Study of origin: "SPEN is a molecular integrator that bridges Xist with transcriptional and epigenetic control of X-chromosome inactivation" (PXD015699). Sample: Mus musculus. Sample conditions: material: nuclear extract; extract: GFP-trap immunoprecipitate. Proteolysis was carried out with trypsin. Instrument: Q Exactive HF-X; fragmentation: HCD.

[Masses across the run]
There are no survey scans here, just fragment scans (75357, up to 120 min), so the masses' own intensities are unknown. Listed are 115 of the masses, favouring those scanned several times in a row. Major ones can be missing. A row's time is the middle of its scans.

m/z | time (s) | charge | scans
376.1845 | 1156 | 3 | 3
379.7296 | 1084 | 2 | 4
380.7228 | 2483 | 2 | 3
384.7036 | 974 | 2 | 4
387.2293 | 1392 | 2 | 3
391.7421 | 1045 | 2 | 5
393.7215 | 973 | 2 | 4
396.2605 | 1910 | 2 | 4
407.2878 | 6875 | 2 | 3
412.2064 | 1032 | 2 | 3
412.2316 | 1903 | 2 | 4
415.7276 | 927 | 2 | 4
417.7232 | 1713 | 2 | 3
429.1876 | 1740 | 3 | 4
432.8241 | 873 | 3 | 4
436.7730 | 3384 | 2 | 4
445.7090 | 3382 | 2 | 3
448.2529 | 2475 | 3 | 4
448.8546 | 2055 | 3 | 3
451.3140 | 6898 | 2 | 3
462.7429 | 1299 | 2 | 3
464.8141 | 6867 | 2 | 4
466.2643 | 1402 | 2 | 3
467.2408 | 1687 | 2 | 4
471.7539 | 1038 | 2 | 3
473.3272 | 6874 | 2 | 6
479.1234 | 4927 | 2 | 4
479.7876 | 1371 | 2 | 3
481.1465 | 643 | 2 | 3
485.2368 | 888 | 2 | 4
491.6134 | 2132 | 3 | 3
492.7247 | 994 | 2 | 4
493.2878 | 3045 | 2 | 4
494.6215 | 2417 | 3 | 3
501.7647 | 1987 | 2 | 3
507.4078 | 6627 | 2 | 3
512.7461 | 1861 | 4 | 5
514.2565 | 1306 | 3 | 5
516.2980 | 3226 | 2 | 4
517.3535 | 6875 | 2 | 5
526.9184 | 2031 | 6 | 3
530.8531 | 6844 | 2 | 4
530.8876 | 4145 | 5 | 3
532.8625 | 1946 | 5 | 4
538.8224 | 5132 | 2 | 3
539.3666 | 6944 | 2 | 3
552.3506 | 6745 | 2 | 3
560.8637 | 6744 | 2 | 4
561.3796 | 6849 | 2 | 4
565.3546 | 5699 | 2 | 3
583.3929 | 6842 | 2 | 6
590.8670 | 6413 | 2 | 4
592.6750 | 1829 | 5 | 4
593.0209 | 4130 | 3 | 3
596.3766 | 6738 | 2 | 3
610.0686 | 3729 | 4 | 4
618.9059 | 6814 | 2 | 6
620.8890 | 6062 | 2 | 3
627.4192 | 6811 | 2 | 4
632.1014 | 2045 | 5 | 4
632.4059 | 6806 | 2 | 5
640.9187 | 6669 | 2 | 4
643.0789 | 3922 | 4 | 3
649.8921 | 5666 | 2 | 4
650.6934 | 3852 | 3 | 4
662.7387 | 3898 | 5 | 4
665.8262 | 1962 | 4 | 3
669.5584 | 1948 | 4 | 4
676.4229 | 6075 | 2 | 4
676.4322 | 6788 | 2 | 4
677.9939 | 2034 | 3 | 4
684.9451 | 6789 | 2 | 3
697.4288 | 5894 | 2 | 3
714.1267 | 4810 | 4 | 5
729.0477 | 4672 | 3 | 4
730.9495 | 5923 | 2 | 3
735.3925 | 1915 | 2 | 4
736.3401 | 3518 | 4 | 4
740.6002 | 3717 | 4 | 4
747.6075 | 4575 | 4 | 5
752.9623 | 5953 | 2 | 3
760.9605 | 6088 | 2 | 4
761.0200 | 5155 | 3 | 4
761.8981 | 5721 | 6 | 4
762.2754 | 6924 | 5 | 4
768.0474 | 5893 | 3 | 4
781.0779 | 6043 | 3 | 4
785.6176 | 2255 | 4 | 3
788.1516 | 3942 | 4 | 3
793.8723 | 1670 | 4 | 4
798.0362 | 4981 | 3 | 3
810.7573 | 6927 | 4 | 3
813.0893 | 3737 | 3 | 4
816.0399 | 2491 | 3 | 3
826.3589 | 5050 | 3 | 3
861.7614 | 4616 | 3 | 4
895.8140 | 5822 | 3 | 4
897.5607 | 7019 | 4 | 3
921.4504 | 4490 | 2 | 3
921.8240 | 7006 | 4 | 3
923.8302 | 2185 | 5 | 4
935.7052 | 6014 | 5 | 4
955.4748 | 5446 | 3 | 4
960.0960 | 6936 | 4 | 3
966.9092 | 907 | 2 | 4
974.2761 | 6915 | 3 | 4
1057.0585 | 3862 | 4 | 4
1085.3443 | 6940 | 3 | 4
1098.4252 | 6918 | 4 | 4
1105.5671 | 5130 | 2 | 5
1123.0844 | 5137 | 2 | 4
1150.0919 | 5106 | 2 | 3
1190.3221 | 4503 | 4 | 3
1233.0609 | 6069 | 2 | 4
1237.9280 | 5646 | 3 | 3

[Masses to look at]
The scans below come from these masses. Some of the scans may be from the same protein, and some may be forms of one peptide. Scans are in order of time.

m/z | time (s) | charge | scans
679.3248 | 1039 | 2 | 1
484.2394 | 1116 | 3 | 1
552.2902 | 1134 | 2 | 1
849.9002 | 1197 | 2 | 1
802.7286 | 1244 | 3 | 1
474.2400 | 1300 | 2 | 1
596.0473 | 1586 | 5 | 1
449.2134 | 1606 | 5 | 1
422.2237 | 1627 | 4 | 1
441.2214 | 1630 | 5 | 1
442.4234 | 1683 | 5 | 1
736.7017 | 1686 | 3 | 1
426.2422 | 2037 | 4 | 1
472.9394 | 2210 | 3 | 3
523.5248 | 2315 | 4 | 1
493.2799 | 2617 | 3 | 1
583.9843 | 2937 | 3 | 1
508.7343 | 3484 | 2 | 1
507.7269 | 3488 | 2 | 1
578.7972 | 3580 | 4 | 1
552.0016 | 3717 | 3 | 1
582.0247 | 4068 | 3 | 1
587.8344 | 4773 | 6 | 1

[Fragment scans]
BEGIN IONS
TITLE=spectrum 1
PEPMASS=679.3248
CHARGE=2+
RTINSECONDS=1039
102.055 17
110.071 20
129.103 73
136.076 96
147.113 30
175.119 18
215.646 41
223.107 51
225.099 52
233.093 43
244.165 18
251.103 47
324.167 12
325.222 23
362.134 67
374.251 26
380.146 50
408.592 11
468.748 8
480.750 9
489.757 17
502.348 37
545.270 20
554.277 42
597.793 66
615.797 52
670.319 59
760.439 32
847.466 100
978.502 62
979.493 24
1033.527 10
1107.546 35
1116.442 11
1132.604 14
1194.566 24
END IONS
Call: YSEMSEEKRAK
Confidence: secure
From: U2 snRNP-associated SURP motif-containing protein (U2surp, Q6NV83)
Ions assigned:
  102.055 imm. E
  129.103 y1-H2O
  136.076 imm. Y
  147.113 y1
  223.107 a2
  233.093 b2-H2O
  251.103 b2
  362.134 b3-H2O
  374.251 y3
  380.146 b3
  480.750 y8-H2O++
  489.757 y8++
  502.348 y4
  545.270 y9-H2O++
  554.277 y9++
  597.793 y10++
  670.319 p-H2O++
  760.439 y6
  847.466 y7
  978.502 y8
  1107.546 y9

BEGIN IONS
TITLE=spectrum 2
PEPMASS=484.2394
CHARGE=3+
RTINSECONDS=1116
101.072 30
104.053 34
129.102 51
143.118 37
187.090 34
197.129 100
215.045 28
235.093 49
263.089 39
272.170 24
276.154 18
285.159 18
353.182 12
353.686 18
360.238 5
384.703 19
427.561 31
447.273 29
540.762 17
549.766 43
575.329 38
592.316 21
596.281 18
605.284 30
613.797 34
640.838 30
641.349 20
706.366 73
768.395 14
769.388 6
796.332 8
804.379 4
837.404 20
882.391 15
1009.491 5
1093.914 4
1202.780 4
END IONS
Call: [-17.0265]-QIQEERDERHK
Confidence: uncertain
From: U2 snRNP-associated SURP motif-containing protein (U2surp, Q6NV83), if the peptide is right
Ions assigned:
  101.072 imm. Q
  129.102 y1-H2O
  197.129 a2
  276.154 y4-H2O++
  285.159 y4++
  353.182 b3
  540.762 y8-H2O++
  549.766 y8++
  605.284 y9-NH3++
  613.797 y9++
  882.391 b7

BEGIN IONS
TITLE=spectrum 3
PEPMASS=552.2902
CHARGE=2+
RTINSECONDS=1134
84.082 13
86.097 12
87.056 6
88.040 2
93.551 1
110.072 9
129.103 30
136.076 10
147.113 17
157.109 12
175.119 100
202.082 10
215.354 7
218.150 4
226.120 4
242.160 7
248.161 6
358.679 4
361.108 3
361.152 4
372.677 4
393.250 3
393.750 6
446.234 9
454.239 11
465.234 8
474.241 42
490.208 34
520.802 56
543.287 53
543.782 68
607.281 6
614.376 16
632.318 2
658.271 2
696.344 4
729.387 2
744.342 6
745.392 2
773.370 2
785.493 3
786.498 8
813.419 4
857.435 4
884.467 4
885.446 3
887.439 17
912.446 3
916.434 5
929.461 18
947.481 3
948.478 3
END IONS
Call: RSMDVPSRR
Confidence: probable
From: U2 snRNP-associated SURP motif-containing protein (U2surp, Q6NV83)
Ions assigned:
  88.040 imm. D
  157.109 y1-H2O
  175.119 y1
  465.234 b8++
  474.241 y8++
  490.208 b4
  543.287 p-H2O++
  543.782 p-NH3++
  614.376 y5
  773.370 b7
  912.446 b8-NH3
  929.461 b8
  947.481 y8
  948.478 y8 iso1

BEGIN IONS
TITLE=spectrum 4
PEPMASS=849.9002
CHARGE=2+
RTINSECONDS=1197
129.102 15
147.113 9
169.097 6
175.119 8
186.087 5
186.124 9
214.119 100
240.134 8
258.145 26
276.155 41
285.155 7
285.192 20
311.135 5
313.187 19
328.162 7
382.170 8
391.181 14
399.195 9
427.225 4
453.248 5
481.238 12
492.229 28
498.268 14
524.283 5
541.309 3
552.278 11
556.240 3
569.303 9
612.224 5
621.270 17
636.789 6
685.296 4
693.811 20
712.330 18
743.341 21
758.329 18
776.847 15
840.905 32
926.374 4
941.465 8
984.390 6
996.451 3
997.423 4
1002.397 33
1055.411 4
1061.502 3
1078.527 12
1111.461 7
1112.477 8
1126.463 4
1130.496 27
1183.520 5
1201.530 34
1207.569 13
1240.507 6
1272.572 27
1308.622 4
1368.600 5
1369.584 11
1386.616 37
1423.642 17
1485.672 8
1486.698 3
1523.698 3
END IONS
Call: GGVVNAAKDEHETDEK
Confidence: secure
From: U2 snRNP-associated SURP motif-containing protein (U2surp, Q6NV83)
Ions assigned:
  129.102 y1-H2O
  147.113 y1
  186.087 internal NA
  186.124 a3
  214.119 b3
  258.145 y2-H2O
  276.155 y2
  285.155 internal VNA
  285.192 a4
  313.187 b4
  391.181 y3
  427.225 b5
  481.238 b6-NH3
  492.229 y4
  498.268 b6
  541.309 a7
  552.278 b7-NH3
  569.303 b7
  621.270 y5
  636.789 y11++
  685.296 y12-NH3++
  693.811 y12++
  712.330 b14++
  743.341 y13++
  758.329 y6
  776.847 b15++
  941.465 b10
  984.390 y8-H2O
  1002.397 y8
  1061.502 b11-NH3
  1078.527 b11
  1112.477 y9-H2O
  1130.496 y9
  1183.520 y10-H2O
  1201.530 y10
  1207.569 b12
  1272.572 y11
  1308.622 b13
  1368.600 y12-H2O
  1369.584 y12-NH3
  1386.616 y12
  1423.642 b14
  1485.672 y13

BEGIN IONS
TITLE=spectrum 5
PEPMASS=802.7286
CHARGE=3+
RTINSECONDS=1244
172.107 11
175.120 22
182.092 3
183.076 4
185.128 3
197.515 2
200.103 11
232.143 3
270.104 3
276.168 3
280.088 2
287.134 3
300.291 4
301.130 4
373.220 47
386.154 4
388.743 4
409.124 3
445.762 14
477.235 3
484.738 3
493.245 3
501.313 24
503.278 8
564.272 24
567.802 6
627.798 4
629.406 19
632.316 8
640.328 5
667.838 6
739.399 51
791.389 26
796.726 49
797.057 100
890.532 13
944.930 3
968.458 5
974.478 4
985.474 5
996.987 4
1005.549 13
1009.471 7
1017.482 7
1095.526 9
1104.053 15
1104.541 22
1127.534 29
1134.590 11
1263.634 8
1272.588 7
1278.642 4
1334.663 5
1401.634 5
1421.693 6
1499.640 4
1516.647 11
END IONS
Call: QASQTRGQQSAEEDNFKKPTR
Confidence: secure
From: Mortality factor 4-like protein 2 (Morf4l2, Q9R0Q4)
Ions assigned:
  172.107 a2
  175.120 y1
  182.092 b2-H2O
  183.076 b2-NH3
  200.103 b2
  270.104 b3-NH3
  276.168 y2
  287.134 b3
  373.220 y3
  388.743 y6++
  445.762 y7++
  484.738 b9-NH3++
  493.245 b9++
  501.313 y4
  503.278 y8++
  567.802 y9++
  627.798 b12-H2O++
  629.406 y5
  632.316 y10++
  667.838 y11++
  796.726 p-H2O+++
  797.057 p-NH3+++
  890.532 y7
  944.930 b17-NH3++
  968.458 b9-NH3
  985.474 b9
  1005.549 y8
  1017.482 b18++
  1095.526 y19-NH3++
  1104.053 y19++
  1134.590 y9
  1263.634 y10
  1272.588 b12
  1334.663 y11
  1401.634 b13
  1421.693 y12
  1499.640 b14-NH3
  1516.647 b14

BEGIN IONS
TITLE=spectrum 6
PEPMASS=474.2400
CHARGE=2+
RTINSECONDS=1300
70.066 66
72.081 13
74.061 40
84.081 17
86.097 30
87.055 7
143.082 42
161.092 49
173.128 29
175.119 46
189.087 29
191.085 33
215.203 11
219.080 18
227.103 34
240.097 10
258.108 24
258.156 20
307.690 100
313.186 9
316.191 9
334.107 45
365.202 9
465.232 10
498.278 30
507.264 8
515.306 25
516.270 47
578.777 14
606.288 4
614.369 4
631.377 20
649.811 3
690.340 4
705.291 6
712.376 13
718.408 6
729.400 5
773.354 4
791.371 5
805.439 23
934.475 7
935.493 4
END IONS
Relative to scan 3, the neutral mass is about 156.10 Da lighter. The peaks in common include scan 3's y1 and y5. Shifted by that mass: that scan's b4 to 334.107 (b3 here), b8 to 773.354 (b7 here).
Call: SMDVPSRR
Confidence: secure
From: U2 snRNP-associated SURP motif-containing protein (U2surp, Q6NV83)
Ions assigned:
  70.066 imm. P
  72.081 imm. V
  175.119 y1
  191.085 a2
  219.080 b2
  258.156 y4++
  307.690 y5++
  334.107 b3
  365.202 y6++
  465.232 p-H2O++
  498.278 y4-NH3
  515.306 y4
  614.369 y5
  712.376 y6-NH3
  729.400 y6
  773.354 b7

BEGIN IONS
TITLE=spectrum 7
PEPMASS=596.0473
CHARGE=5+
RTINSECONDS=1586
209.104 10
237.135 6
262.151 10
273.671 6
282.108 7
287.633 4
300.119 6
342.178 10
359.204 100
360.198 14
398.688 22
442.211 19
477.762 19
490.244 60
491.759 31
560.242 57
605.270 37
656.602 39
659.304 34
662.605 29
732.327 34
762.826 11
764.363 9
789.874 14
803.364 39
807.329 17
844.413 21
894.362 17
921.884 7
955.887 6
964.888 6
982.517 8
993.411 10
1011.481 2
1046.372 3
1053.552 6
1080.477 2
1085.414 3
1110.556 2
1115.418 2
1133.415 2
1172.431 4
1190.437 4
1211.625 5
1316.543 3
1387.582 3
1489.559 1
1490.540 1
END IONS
Call: NRSSDVHSSGSSDAHMDASGPSDSDMPSR
Confidence: secure
From: U2 snRNP-associated SURP motif-containing protein (U2surp, Q6NV83)
Ions assigned:
  209.104 internal AH
  237.135 internal VH
  262.151 y2
  282.108 internal PSD-H2O
  300.119 internal PSD
  342.178 y3-NH3
  359.204 y3
  398.688 b7++
  490.244 y4
  560.242 b5
  605.270 y5
  659.304 b6
  662.605 b20+++
  762.826 b15++
  807.329 y7
  894.362 y8
  955.887 b19-H2O++
  964.888 b19++
  993.411 b20++
  1316.543 b13
  1387.582 b14

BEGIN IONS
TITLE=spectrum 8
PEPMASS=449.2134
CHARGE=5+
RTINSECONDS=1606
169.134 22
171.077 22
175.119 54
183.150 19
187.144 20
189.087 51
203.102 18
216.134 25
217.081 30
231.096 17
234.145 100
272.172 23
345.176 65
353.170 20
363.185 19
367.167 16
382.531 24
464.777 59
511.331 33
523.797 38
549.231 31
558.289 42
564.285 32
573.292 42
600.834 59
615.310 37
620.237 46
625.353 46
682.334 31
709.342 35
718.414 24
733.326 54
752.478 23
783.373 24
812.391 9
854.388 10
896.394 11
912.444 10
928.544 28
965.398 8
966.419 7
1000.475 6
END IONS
Call: SEEHHLYSNPVREEATESK
Confidence: probable
From: U2 snRNP-associated SURP motif-containing protein (U2surp, Q6NV83)
Ions assigned:
  189.087 a2
  203.102 internal TE-CO
  216.134 y2-H2O
  217.081 b2
  231.096 internal TE
  234.145 y2
  345.176 y3-H2O
  363.185 y3
  367.167 b6++
  382.531 y10+++
  549.231 b9++
  564.285 y10-H2O++
  573.292 y10++
  620.237 b5
  733.326 b6
  854.388 b14++
  896.394 b7

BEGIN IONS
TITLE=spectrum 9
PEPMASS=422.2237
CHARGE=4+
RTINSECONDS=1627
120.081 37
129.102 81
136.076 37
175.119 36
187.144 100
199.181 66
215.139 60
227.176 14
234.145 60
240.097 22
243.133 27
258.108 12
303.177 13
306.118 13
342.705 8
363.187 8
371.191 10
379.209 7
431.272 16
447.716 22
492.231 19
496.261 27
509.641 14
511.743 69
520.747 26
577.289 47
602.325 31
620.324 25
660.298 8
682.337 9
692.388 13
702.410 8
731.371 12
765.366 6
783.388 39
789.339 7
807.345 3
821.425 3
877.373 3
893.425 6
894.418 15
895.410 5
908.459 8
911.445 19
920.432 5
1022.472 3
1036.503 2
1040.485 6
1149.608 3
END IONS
Call: TIQGHLQSENFKQR
Confidence: secure
From: U2 snRNP-associated SURP motif-containing protein (U2surp, Q6NV83)
Ions assigned:
  120.081 imm. F
  175.119 y1
  187.144 a2
  215.139 b2
  303.177 y2
  379.209 internal HLQ
  431.272 y3
  692.388 y5
  821.425 y6
  908.459 y7
  1036.503 y8
  1149.608 y9

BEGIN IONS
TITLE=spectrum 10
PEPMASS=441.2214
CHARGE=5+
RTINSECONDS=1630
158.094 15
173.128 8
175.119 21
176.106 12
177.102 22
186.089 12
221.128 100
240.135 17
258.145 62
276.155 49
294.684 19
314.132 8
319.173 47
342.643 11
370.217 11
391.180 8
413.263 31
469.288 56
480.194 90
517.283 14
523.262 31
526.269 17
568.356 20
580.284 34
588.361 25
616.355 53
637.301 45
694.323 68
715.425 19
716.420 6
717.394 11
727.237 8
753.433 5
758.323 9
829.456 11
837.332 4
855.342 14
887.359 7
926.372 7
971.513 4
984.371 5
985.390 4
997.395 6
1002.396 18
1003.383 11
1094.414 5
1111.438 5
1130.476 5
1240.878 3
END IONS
Against scan 4, the neutral mass is about 503.28 Da heavier. Recurring here: scan 4's y2, y3, y6, y8 and y9. Moved by the same mass: scan 4's b3 to 717.394 (b7 here).
Call: TFVRGGVVNAAKDEHETDEK
Confidence: probable
From: U2 snRNP-associated SURP motif-containing protein (U2surp, Q6NV83)
Ions assigned:
  221.128 a2
  258.145 y2-H2O
  276.155 y2
  370.217 internal VRGG
  391.180 y3
  717.394 b7
  758.323 y6
  887.359 y7
  984.371 y8-H2O
  985.390 y8-NH3
  1002.396 y8
  1130.476 y9
Probable second peptide in the scan: HGGGGGGFGGGGFGSR (3+, m/z 440.87): y1 175.119, b7 480.194, y7 637.301, y8 694.323, b12 855.342

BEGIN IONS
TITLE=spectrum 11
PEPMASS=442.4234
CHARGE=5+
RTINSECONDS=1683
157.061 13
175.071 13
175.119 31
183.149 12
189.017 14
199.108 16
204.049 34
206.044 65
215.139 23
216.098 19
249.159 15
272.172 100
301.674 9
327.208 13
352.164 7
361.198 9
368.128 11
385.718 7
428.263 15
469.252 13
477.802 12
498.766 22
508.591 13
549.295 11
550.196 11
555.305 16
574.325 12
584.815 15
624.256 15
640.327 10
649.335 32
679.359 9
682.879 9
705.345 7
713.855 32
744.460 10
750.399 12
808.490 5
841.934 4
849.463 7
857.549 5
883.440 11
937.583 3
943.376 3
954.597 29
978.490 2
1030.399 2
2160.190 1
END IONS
Call: SSDVHSSGSSDAHPLLENKLK
Confidence: probable
From: a variant or close relative of U2 snRNP-associated SURP motif-containing protein (U2surp, Q6NV83)
Ions assigned:
  157.061 b2-H2O
  175.071 b2
  477.802 y8++
  682.879 y12++
  744.460 y6
  841.934 y16++
  857.549 y7
  954.597 y8

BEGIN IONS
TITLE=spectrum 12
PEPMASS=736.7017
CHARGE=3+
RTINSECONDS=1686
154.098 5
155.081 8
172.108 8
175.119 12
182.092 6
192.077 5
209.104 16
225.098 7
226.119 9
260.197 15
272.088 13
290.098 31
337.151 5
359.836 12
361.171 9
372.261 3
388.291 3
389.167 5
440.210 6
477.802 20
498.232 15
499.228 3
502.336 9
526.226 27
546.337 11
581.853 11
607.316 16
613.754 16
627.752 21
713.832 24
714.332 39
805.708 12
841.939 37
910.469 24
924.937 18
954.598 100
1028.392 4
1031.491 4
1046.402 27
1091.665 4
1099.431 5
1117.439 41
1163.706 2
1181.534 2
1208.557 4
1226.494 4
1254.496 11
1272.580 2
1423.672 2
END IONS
The same neutral mass as scan 11, at another charge and at about the same time. The peaks in common include scan 11's y8, y8++ and y16++.
Call: SSDVHSSGSSDAHPLLENKLK
Confidence: secure
From: a variant or close relative of U2 snRNP-associated SURP motif-containing protein (U2surp, Q6NV83)
Ions assigned:
  209.104 internal AH
  225.098 internal HS
  260.197 y2
  272.088 b3-H2O
  290.098 b3
  361.171 a4
  388.291 y3
  389.167 b4
  477.802 y8++
  498.232 a5
  502.336 y4
  526.226 b5
  546.337 y9++
  581.853 y10++
  627.752 b13++
  841.939 y16++
  910.469 y17++
  954.598 y8
  1028.392 b11-H2O
  1031.491 b20++
  1046.402 b11
  1091.665 y9
  1099.431 b12-H2O
  1117.439 b12
  1254.496 b13

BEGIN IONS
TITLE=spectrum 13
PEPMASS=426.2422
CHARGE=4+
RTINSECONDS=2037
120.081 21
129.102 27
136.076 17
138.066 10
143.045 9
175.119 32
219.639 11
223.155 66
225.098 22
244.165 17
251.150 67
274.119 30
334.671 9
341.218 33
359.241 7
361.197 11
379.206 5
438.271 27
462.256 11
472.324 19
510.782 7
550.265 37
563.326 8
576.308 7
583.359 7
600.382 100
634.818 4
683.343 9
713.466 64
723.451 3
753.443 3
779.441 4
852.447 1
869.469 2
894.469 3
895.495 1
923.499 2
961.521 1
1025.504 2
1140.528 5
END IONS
Call: ERLKNPNAPMLPPPK
Confidence: probable
From: U2 snRNP-associated SURP motif-containing protein (U2surp, Q6NV83)
Ions assigned:
  129.102 y1-H2O
  219.639 y4++
  244.165 y2
  341.218 y3
  438.271 y4
  462.256 b8++
  510.782 b9++
  576.308 b10++
  779.441 y7
  923.499 b8

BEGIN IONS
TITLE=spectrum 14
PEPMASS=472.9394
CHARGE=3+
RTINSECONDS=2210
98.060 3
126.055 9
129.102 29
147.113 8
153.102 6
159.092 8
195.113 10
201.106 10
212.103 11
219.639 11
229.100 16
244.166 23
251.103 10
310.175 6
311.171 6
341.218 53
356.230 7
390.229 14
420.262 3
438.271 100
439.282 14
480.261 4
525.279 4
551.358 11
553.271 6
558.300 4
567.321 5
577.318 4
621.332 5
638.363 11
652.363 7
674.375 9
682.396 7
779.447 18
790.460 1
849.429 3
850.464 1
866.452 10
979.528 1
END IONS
Against scan 13, this peptide measures about 285.14 Da lighter. Recurring here: scan 13's y2, y3, y4, y4++ and y7. Shifted by that mass: that scan's b8 to 638.363 (b6 here).
Call: LKNPNAPMLPPPK
Confidence: secure
From: U2 snRNP-associated SURP motif-containing protein (U2surp, Q6NV83)
Ions assigned:
  129.102 y1-H2O
  147.113 y1
  195.113 internal PP
  201.106 internal PM-CO
  212.103 internal NP
  219.639 y4++
  229.100 internal PM
  244.166 y2
  311.171 b6-NH3++
  341.218 y3
  356.230 b3
  390.229 y7++
  420.262 y4-H2O
  438.271 y4
  551.358 y5
  567.321 b5
  621.332 b6-NH3
  638.363 b6
  652.363 y12++
  682.396 y6
  779.447 y7
  849.429 b8-NH3
  866.452 b8

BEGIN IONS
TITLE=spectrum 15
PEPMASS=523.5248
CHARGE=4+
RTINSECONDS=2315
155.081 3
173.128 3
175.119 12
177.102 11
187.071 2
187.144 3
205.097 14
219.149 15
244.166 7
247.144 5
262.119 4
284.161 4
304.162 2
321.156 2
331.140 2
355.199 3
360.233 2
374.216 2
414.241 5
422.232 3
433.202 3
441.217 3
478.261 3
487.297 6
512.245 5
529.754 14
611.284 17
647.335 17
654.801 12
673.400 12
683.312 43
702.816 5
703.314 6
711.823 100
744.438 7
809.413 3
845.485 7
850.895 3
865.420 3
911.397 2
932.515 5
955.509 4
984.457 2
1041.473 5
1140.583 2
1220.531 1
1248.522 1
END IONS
Call: VFVQGYEKGQPDEELKPK
Confidence: probable
From: Tyrosine--tRNA ligase, cytoplasmic (Yars1, Q91WQ3)
Ions assigned:
  219.149 a2
  244.166 y2
  247.144 b2
  478.261 y8++
  809.413 y14++
  955.509 y8
  1140.583 y10
Probable second peptide in the scan: LSTASVIQAR (2+, m/z 523.30): y1 175.119, y3 374.216, y4 487.297, y6 673.400, y7 744.438, y8 845.485, y9 932.515

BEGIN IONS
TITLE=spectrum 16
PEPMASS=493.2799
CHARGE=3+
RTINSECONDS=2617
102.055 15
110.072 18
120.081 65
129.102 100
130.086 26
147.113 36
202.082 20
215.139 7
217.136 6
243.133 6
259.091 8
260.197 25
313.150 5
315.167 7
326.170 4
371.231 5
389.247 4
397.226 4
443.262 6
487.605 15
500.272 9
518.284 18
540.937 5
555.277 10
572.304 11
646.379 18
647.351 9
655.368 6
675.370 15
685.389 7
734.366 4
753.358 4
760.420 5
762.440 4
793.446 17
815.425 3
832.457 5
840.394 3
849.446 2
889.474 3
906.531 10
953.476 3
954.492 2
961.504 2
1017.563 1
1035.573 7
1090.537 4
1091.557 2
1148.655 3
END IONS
Call: KSNLELFKEELK
Confidence: secure
From: U2 snRNP-associated SURP motif-containing protein (U2surp, Q6NV83)
Ions assigned:
  102.055 imm. E
  120.081 imm. F
  129.102 y1-H2O
  130.086 y1-NH3
  147.113 y1
  202.082 internal SN
  215.139 internal LE-CO
  243.133 internal LE
  259.091 internal EE
  260.197 y2
  313.150 b3-NH3
  315.167 internal SNL
  371.231 y3-H2O
  397.226 y6++
  443.262 b4
  487.605 p-NH3+++
  500.272 y4-H2O
  518.284 y4
  555.277 b5-NH3
  572.304 b5
  646.379 y5
  675.370 y11++
  685.389 b6
  793.446 y6
  815.425 b7-NH3
  832.457 b7
  906.531 y7
  1017.563 y8-H2O
  1035.573 y8
  1148.655 y9

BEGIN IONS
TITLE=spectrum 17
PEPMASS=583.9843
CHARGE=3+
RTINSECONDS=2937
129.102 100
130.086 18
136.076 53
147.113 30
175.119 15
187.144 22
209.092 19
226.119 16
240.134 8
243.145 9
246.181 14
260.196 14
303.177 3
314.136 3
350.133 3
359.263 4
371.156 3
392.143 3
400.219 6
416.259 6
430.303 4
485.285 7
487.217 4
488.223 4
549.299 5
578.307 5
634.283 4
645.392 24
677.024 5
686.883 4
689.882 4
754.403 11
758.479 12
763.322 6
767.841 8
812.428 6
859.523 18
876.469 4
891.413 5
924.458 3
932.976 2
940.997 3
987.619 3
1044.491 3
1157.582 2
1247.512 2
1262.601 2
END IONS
Call: NKEDFEKTLSQAIVK
Confidence: secure
From: U2 snRNP-associated SURP motif-containing protein (U2surp, Q6NV83)
Ions assigned:
  129.102 y1-H2O
  130.086 y1-NH3
  147.113 y1
  226.119 b2-NH3
  243.145 b2
  246.181 y2
  359.263 y3
  392.143 internal EDF
  400.219 internal LSQA
  430.303 y4
  487.217 b4
  488.223 b8-NH3++
  578.307 p-NH3+++
  634.283 b5
  645.392 y6
  689.882 y12++
  754.403 y13++
  758.479 y7
  763.322 b6
  859.523 y8
  891.413 b7
  987.619 y9

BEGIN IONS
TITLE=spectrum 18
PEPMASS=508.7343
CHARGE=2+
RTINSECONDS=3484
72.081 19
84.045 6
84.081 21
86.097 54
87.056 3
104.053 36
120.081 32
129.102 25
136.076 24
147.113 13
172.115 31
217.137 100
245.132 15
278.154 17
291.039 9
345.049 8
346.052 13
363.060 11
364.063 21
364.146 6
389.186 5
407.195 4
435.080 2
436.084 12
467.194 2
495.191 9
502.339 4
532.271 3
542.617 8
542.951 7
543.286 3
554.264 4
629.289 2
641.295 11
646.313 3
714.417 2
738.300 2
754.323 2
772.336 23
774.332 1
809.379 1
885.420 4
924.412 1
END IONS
Call: MIMSFEMK
Confidence: secure
From: U2 snRNP-associated SURP motif-containing protein (U2surp, Q6NV83)
Ions assigned:
  84.045 imm. E-H2O
  84.081 imm. K-NH3
  86.097 imm. L/I
  104.053 imm. M
  120.081 imm. F
  129.102 y1-H2O
  147.113 y1
  217.137 a2
  245.132 b2
  278.154 y2
  389.186 y3-H2O
  407.195 y3
  495.191 internal MSFE
  554.264 y4
  641.295 y5
  754.323 y6-H2O
  772.336 y6
  885.420 y7

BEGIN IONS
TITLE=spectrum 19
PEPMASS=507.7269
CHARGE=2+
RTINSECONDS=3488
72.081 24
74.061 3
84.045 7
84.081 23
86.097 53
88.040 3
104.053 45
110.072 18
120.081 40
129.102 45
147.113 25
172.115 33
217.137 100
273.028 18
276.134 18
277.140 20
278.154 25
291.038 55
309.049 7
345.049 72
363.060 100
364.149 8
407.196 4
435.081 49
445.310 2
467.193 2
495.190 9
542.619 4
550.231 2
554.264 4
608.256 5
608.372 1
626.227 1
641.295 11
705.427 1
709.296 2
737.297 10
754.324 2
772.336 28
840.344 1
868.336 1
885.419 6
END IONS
Call: no confident match

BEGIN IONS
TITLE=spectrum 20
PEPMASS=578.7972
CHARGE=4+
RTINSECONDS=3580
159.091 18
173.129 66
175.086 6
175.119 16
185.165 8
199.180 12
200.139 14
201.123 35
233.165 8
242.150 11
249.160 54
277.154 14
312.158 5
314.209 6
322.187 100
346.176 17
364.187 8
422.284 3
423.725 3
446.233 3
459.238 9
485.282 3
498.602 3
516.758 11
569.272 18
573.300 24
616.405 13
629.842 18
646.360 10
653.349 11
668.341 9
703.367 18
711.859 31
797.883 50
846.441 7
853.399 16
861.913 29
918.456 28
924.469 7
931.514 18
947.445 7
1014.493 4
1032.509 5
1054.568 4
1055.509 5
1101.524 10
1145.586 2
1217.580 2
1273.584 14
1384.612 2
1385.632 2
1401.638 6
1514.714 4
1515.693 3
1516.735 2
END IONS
Call: LYSILQGDSPTKWRTEDFR
Confidence: secure
From: U2 snRNP-associated SURP motif-containing protein (U2surp, Q6NV83)
Ions assigned:
  159.091 imm. W
  173.129 internal SI-CO
  175.119 y1
  201.123 internal SI
  242.150 internal LQ
  249.160 a2
  277.154 b2
  314.209 internal SIL
  322.187 y2
  346.176 b3-H2O
  364.187 b3
  668.341 y10++
  711.859 y11++
  797.883 y13++
  853.399 y14-NH3++
  861.913 y14++
  918.456 y15++

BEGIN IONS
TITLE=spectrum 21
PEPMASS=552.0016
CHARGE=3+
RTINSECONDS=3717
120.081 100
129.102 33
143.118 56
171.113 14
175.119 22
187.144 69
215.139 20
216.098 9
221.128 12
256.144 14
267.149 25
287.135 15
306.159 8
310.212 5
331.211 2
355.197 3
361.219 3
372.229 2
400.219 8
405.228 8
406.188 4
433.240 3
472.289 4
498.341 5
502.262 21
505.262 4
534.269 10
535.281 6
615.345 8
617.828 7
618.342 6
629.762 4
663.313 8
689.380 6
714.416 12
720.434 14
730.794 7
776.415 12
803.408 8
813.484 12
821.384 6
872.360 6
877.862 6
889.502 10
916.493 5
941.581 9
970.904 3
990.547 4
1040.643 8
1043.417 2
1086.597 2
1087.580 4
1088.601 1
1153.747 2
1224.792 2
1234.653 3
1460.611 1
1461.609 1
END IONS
Call: TLSQAIVKVVIPTER
Confidence: secure
From: U2 snRNP-associated SURP motif-containing protein (U2surp, Q6NV83)
Ions assigned:
  175.119 y1
  187.144 a2
  215.139 b2
  287.135 y2-NH3
  310.212 internal VIP
  400.219 internal LSQA
  502.262 y4
  615.345 y5
  714.416 y6
  720.434 y13++
  813.484 y7
  941.581 y8
  1040.643 y9

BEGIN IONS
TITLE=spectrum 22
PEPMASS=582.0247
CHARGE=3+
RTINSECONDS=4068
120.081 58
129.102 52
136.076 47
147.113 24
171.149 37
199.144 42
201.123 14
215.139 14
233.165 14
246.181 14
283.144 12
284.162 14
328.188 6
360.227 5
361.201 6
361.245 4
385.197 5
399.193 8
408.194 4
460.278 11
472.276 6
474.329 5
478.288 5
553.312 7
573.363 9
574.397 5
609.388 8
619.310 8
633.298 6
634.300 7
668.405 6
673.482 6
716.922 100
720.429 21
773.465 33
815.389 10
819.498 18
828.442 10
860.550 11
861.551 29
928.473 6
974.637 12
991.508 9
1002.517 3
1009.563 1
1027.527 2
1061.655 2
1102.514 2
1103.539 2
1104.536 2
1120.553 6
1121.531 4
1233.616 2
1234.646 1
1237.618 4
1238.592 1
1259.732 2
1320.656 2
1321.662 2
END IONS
Call: VVIPTERNLLALIHR
Confidence: probable
From: U2 snRNP-associated SURP motif-containing protein (U2surp, Q6NV83)
Ions assigned:
  171.149 a2
  199.144 b2
  478.288 y12+++
  609.388 y5
  716.922 y12++
  773.465 y13++

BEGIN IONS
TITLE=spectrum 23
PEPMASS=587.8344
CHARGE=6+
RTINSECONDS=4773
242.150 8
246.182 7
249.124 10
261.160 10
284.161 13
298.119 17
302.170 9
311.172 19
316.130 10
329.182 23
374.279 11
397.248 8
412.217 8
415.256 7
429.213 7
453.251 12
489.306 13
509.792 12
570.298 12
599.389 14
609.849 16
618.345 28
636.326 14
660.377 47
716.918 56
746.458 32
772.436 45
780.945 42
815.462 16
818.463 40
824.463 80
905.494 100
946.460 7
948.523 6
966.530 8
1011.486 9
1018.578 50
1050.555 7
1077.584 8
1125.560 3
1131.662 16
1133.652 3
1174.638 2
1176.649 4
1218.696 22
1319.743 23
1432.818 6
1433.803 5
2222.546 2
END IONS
Call: LFVRIGAMLAYTPLDEKSLALLLGYLHDFLK picked at isotope +1
Confidence: outside chance
From: Mortality factor 4-like protein 2 (Morf4l2, Q9R0Q4), if the peptide is right
Ions assigned:
  261.160 b2
  609.849 y10++
  618.345 b11++
  772.436 y6
  1218.696 y10
  1433.803 b13

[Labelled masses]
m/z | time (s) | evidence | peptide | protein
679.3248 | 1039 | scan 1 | YSEMSEEKRAK | U2surp
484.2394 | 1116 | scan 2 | [-17.0265]-QIQEERDERHK (uncertain) | U2surp, if the peptide is right
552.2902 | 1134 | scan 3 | RSMDVPSRR | U2surp
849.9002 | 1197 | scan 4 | GGVVNAAKDEHETDEK | U2surp
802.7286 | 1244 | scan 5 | QASQTRGQQSAEEDNFKKPTR | Morf4l2
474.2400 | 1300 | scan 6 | SMDVPSRR | U2surp
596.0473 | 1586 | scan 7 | NRSSDVHSSGSSDAHMDASGPSDSDMPSR | U2surp
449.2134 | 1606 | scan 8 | SEEHHLYSNPVREEATESK | U2surp
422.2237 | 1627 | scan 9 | TIQGHLQSENFKQR | U2surp
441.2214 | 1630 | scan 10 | TFVRGGVVNAAKDEHETDEK | U2surp
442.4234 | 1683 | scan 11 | SSDVHSSGSSDAHPLLENKLK | a variant or close relative of U2surp
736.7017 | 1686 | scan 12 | SSDVHSSGSSDAHPLLENKLK | a variant or close relative of U2surp
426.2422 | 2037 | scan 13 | ERLKNPNAPMLPPPK | U2surp
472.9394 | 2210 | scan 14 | LKNPNAPMLPPPK | U2surp
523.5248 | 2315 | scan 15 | VFVQGYEKGQPDEELKPK | Yars1
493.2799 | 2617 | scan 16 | KSNLELFKEELK | U2surp
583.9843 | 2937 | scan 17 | NKEDFEKTLSQAIVK | U2surp
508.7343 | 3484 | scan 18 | MIMSFEMK | U2surp
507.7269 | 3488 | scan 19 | no label | -
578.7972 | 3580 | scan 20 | LYSILQGDSPTKWRTEDFR | U2surp
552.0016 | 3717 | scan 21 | TLSQAIVKVVIPTER | U2surp
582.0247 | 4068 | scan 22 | VVIPTERNLLALIHR | U2surp
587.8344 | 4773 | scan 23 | LFVRIGAMLAYTPLDEKSLALLLGYLHDFLK picked at isotope +1 (only a guess) | Morf4l2, if the peptide is right

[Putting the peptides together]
- Scans 1, 3, 4, 6, 7, 8, 9, 10, 11, 12, 13, 14, 16, 17, 18, 20, 21 and 22: 17 peptides of U2 snRNP-associated SURP motif-containing protein (U2surp, Q6NV83) or of its close relatives. Scan 2 may belong here too.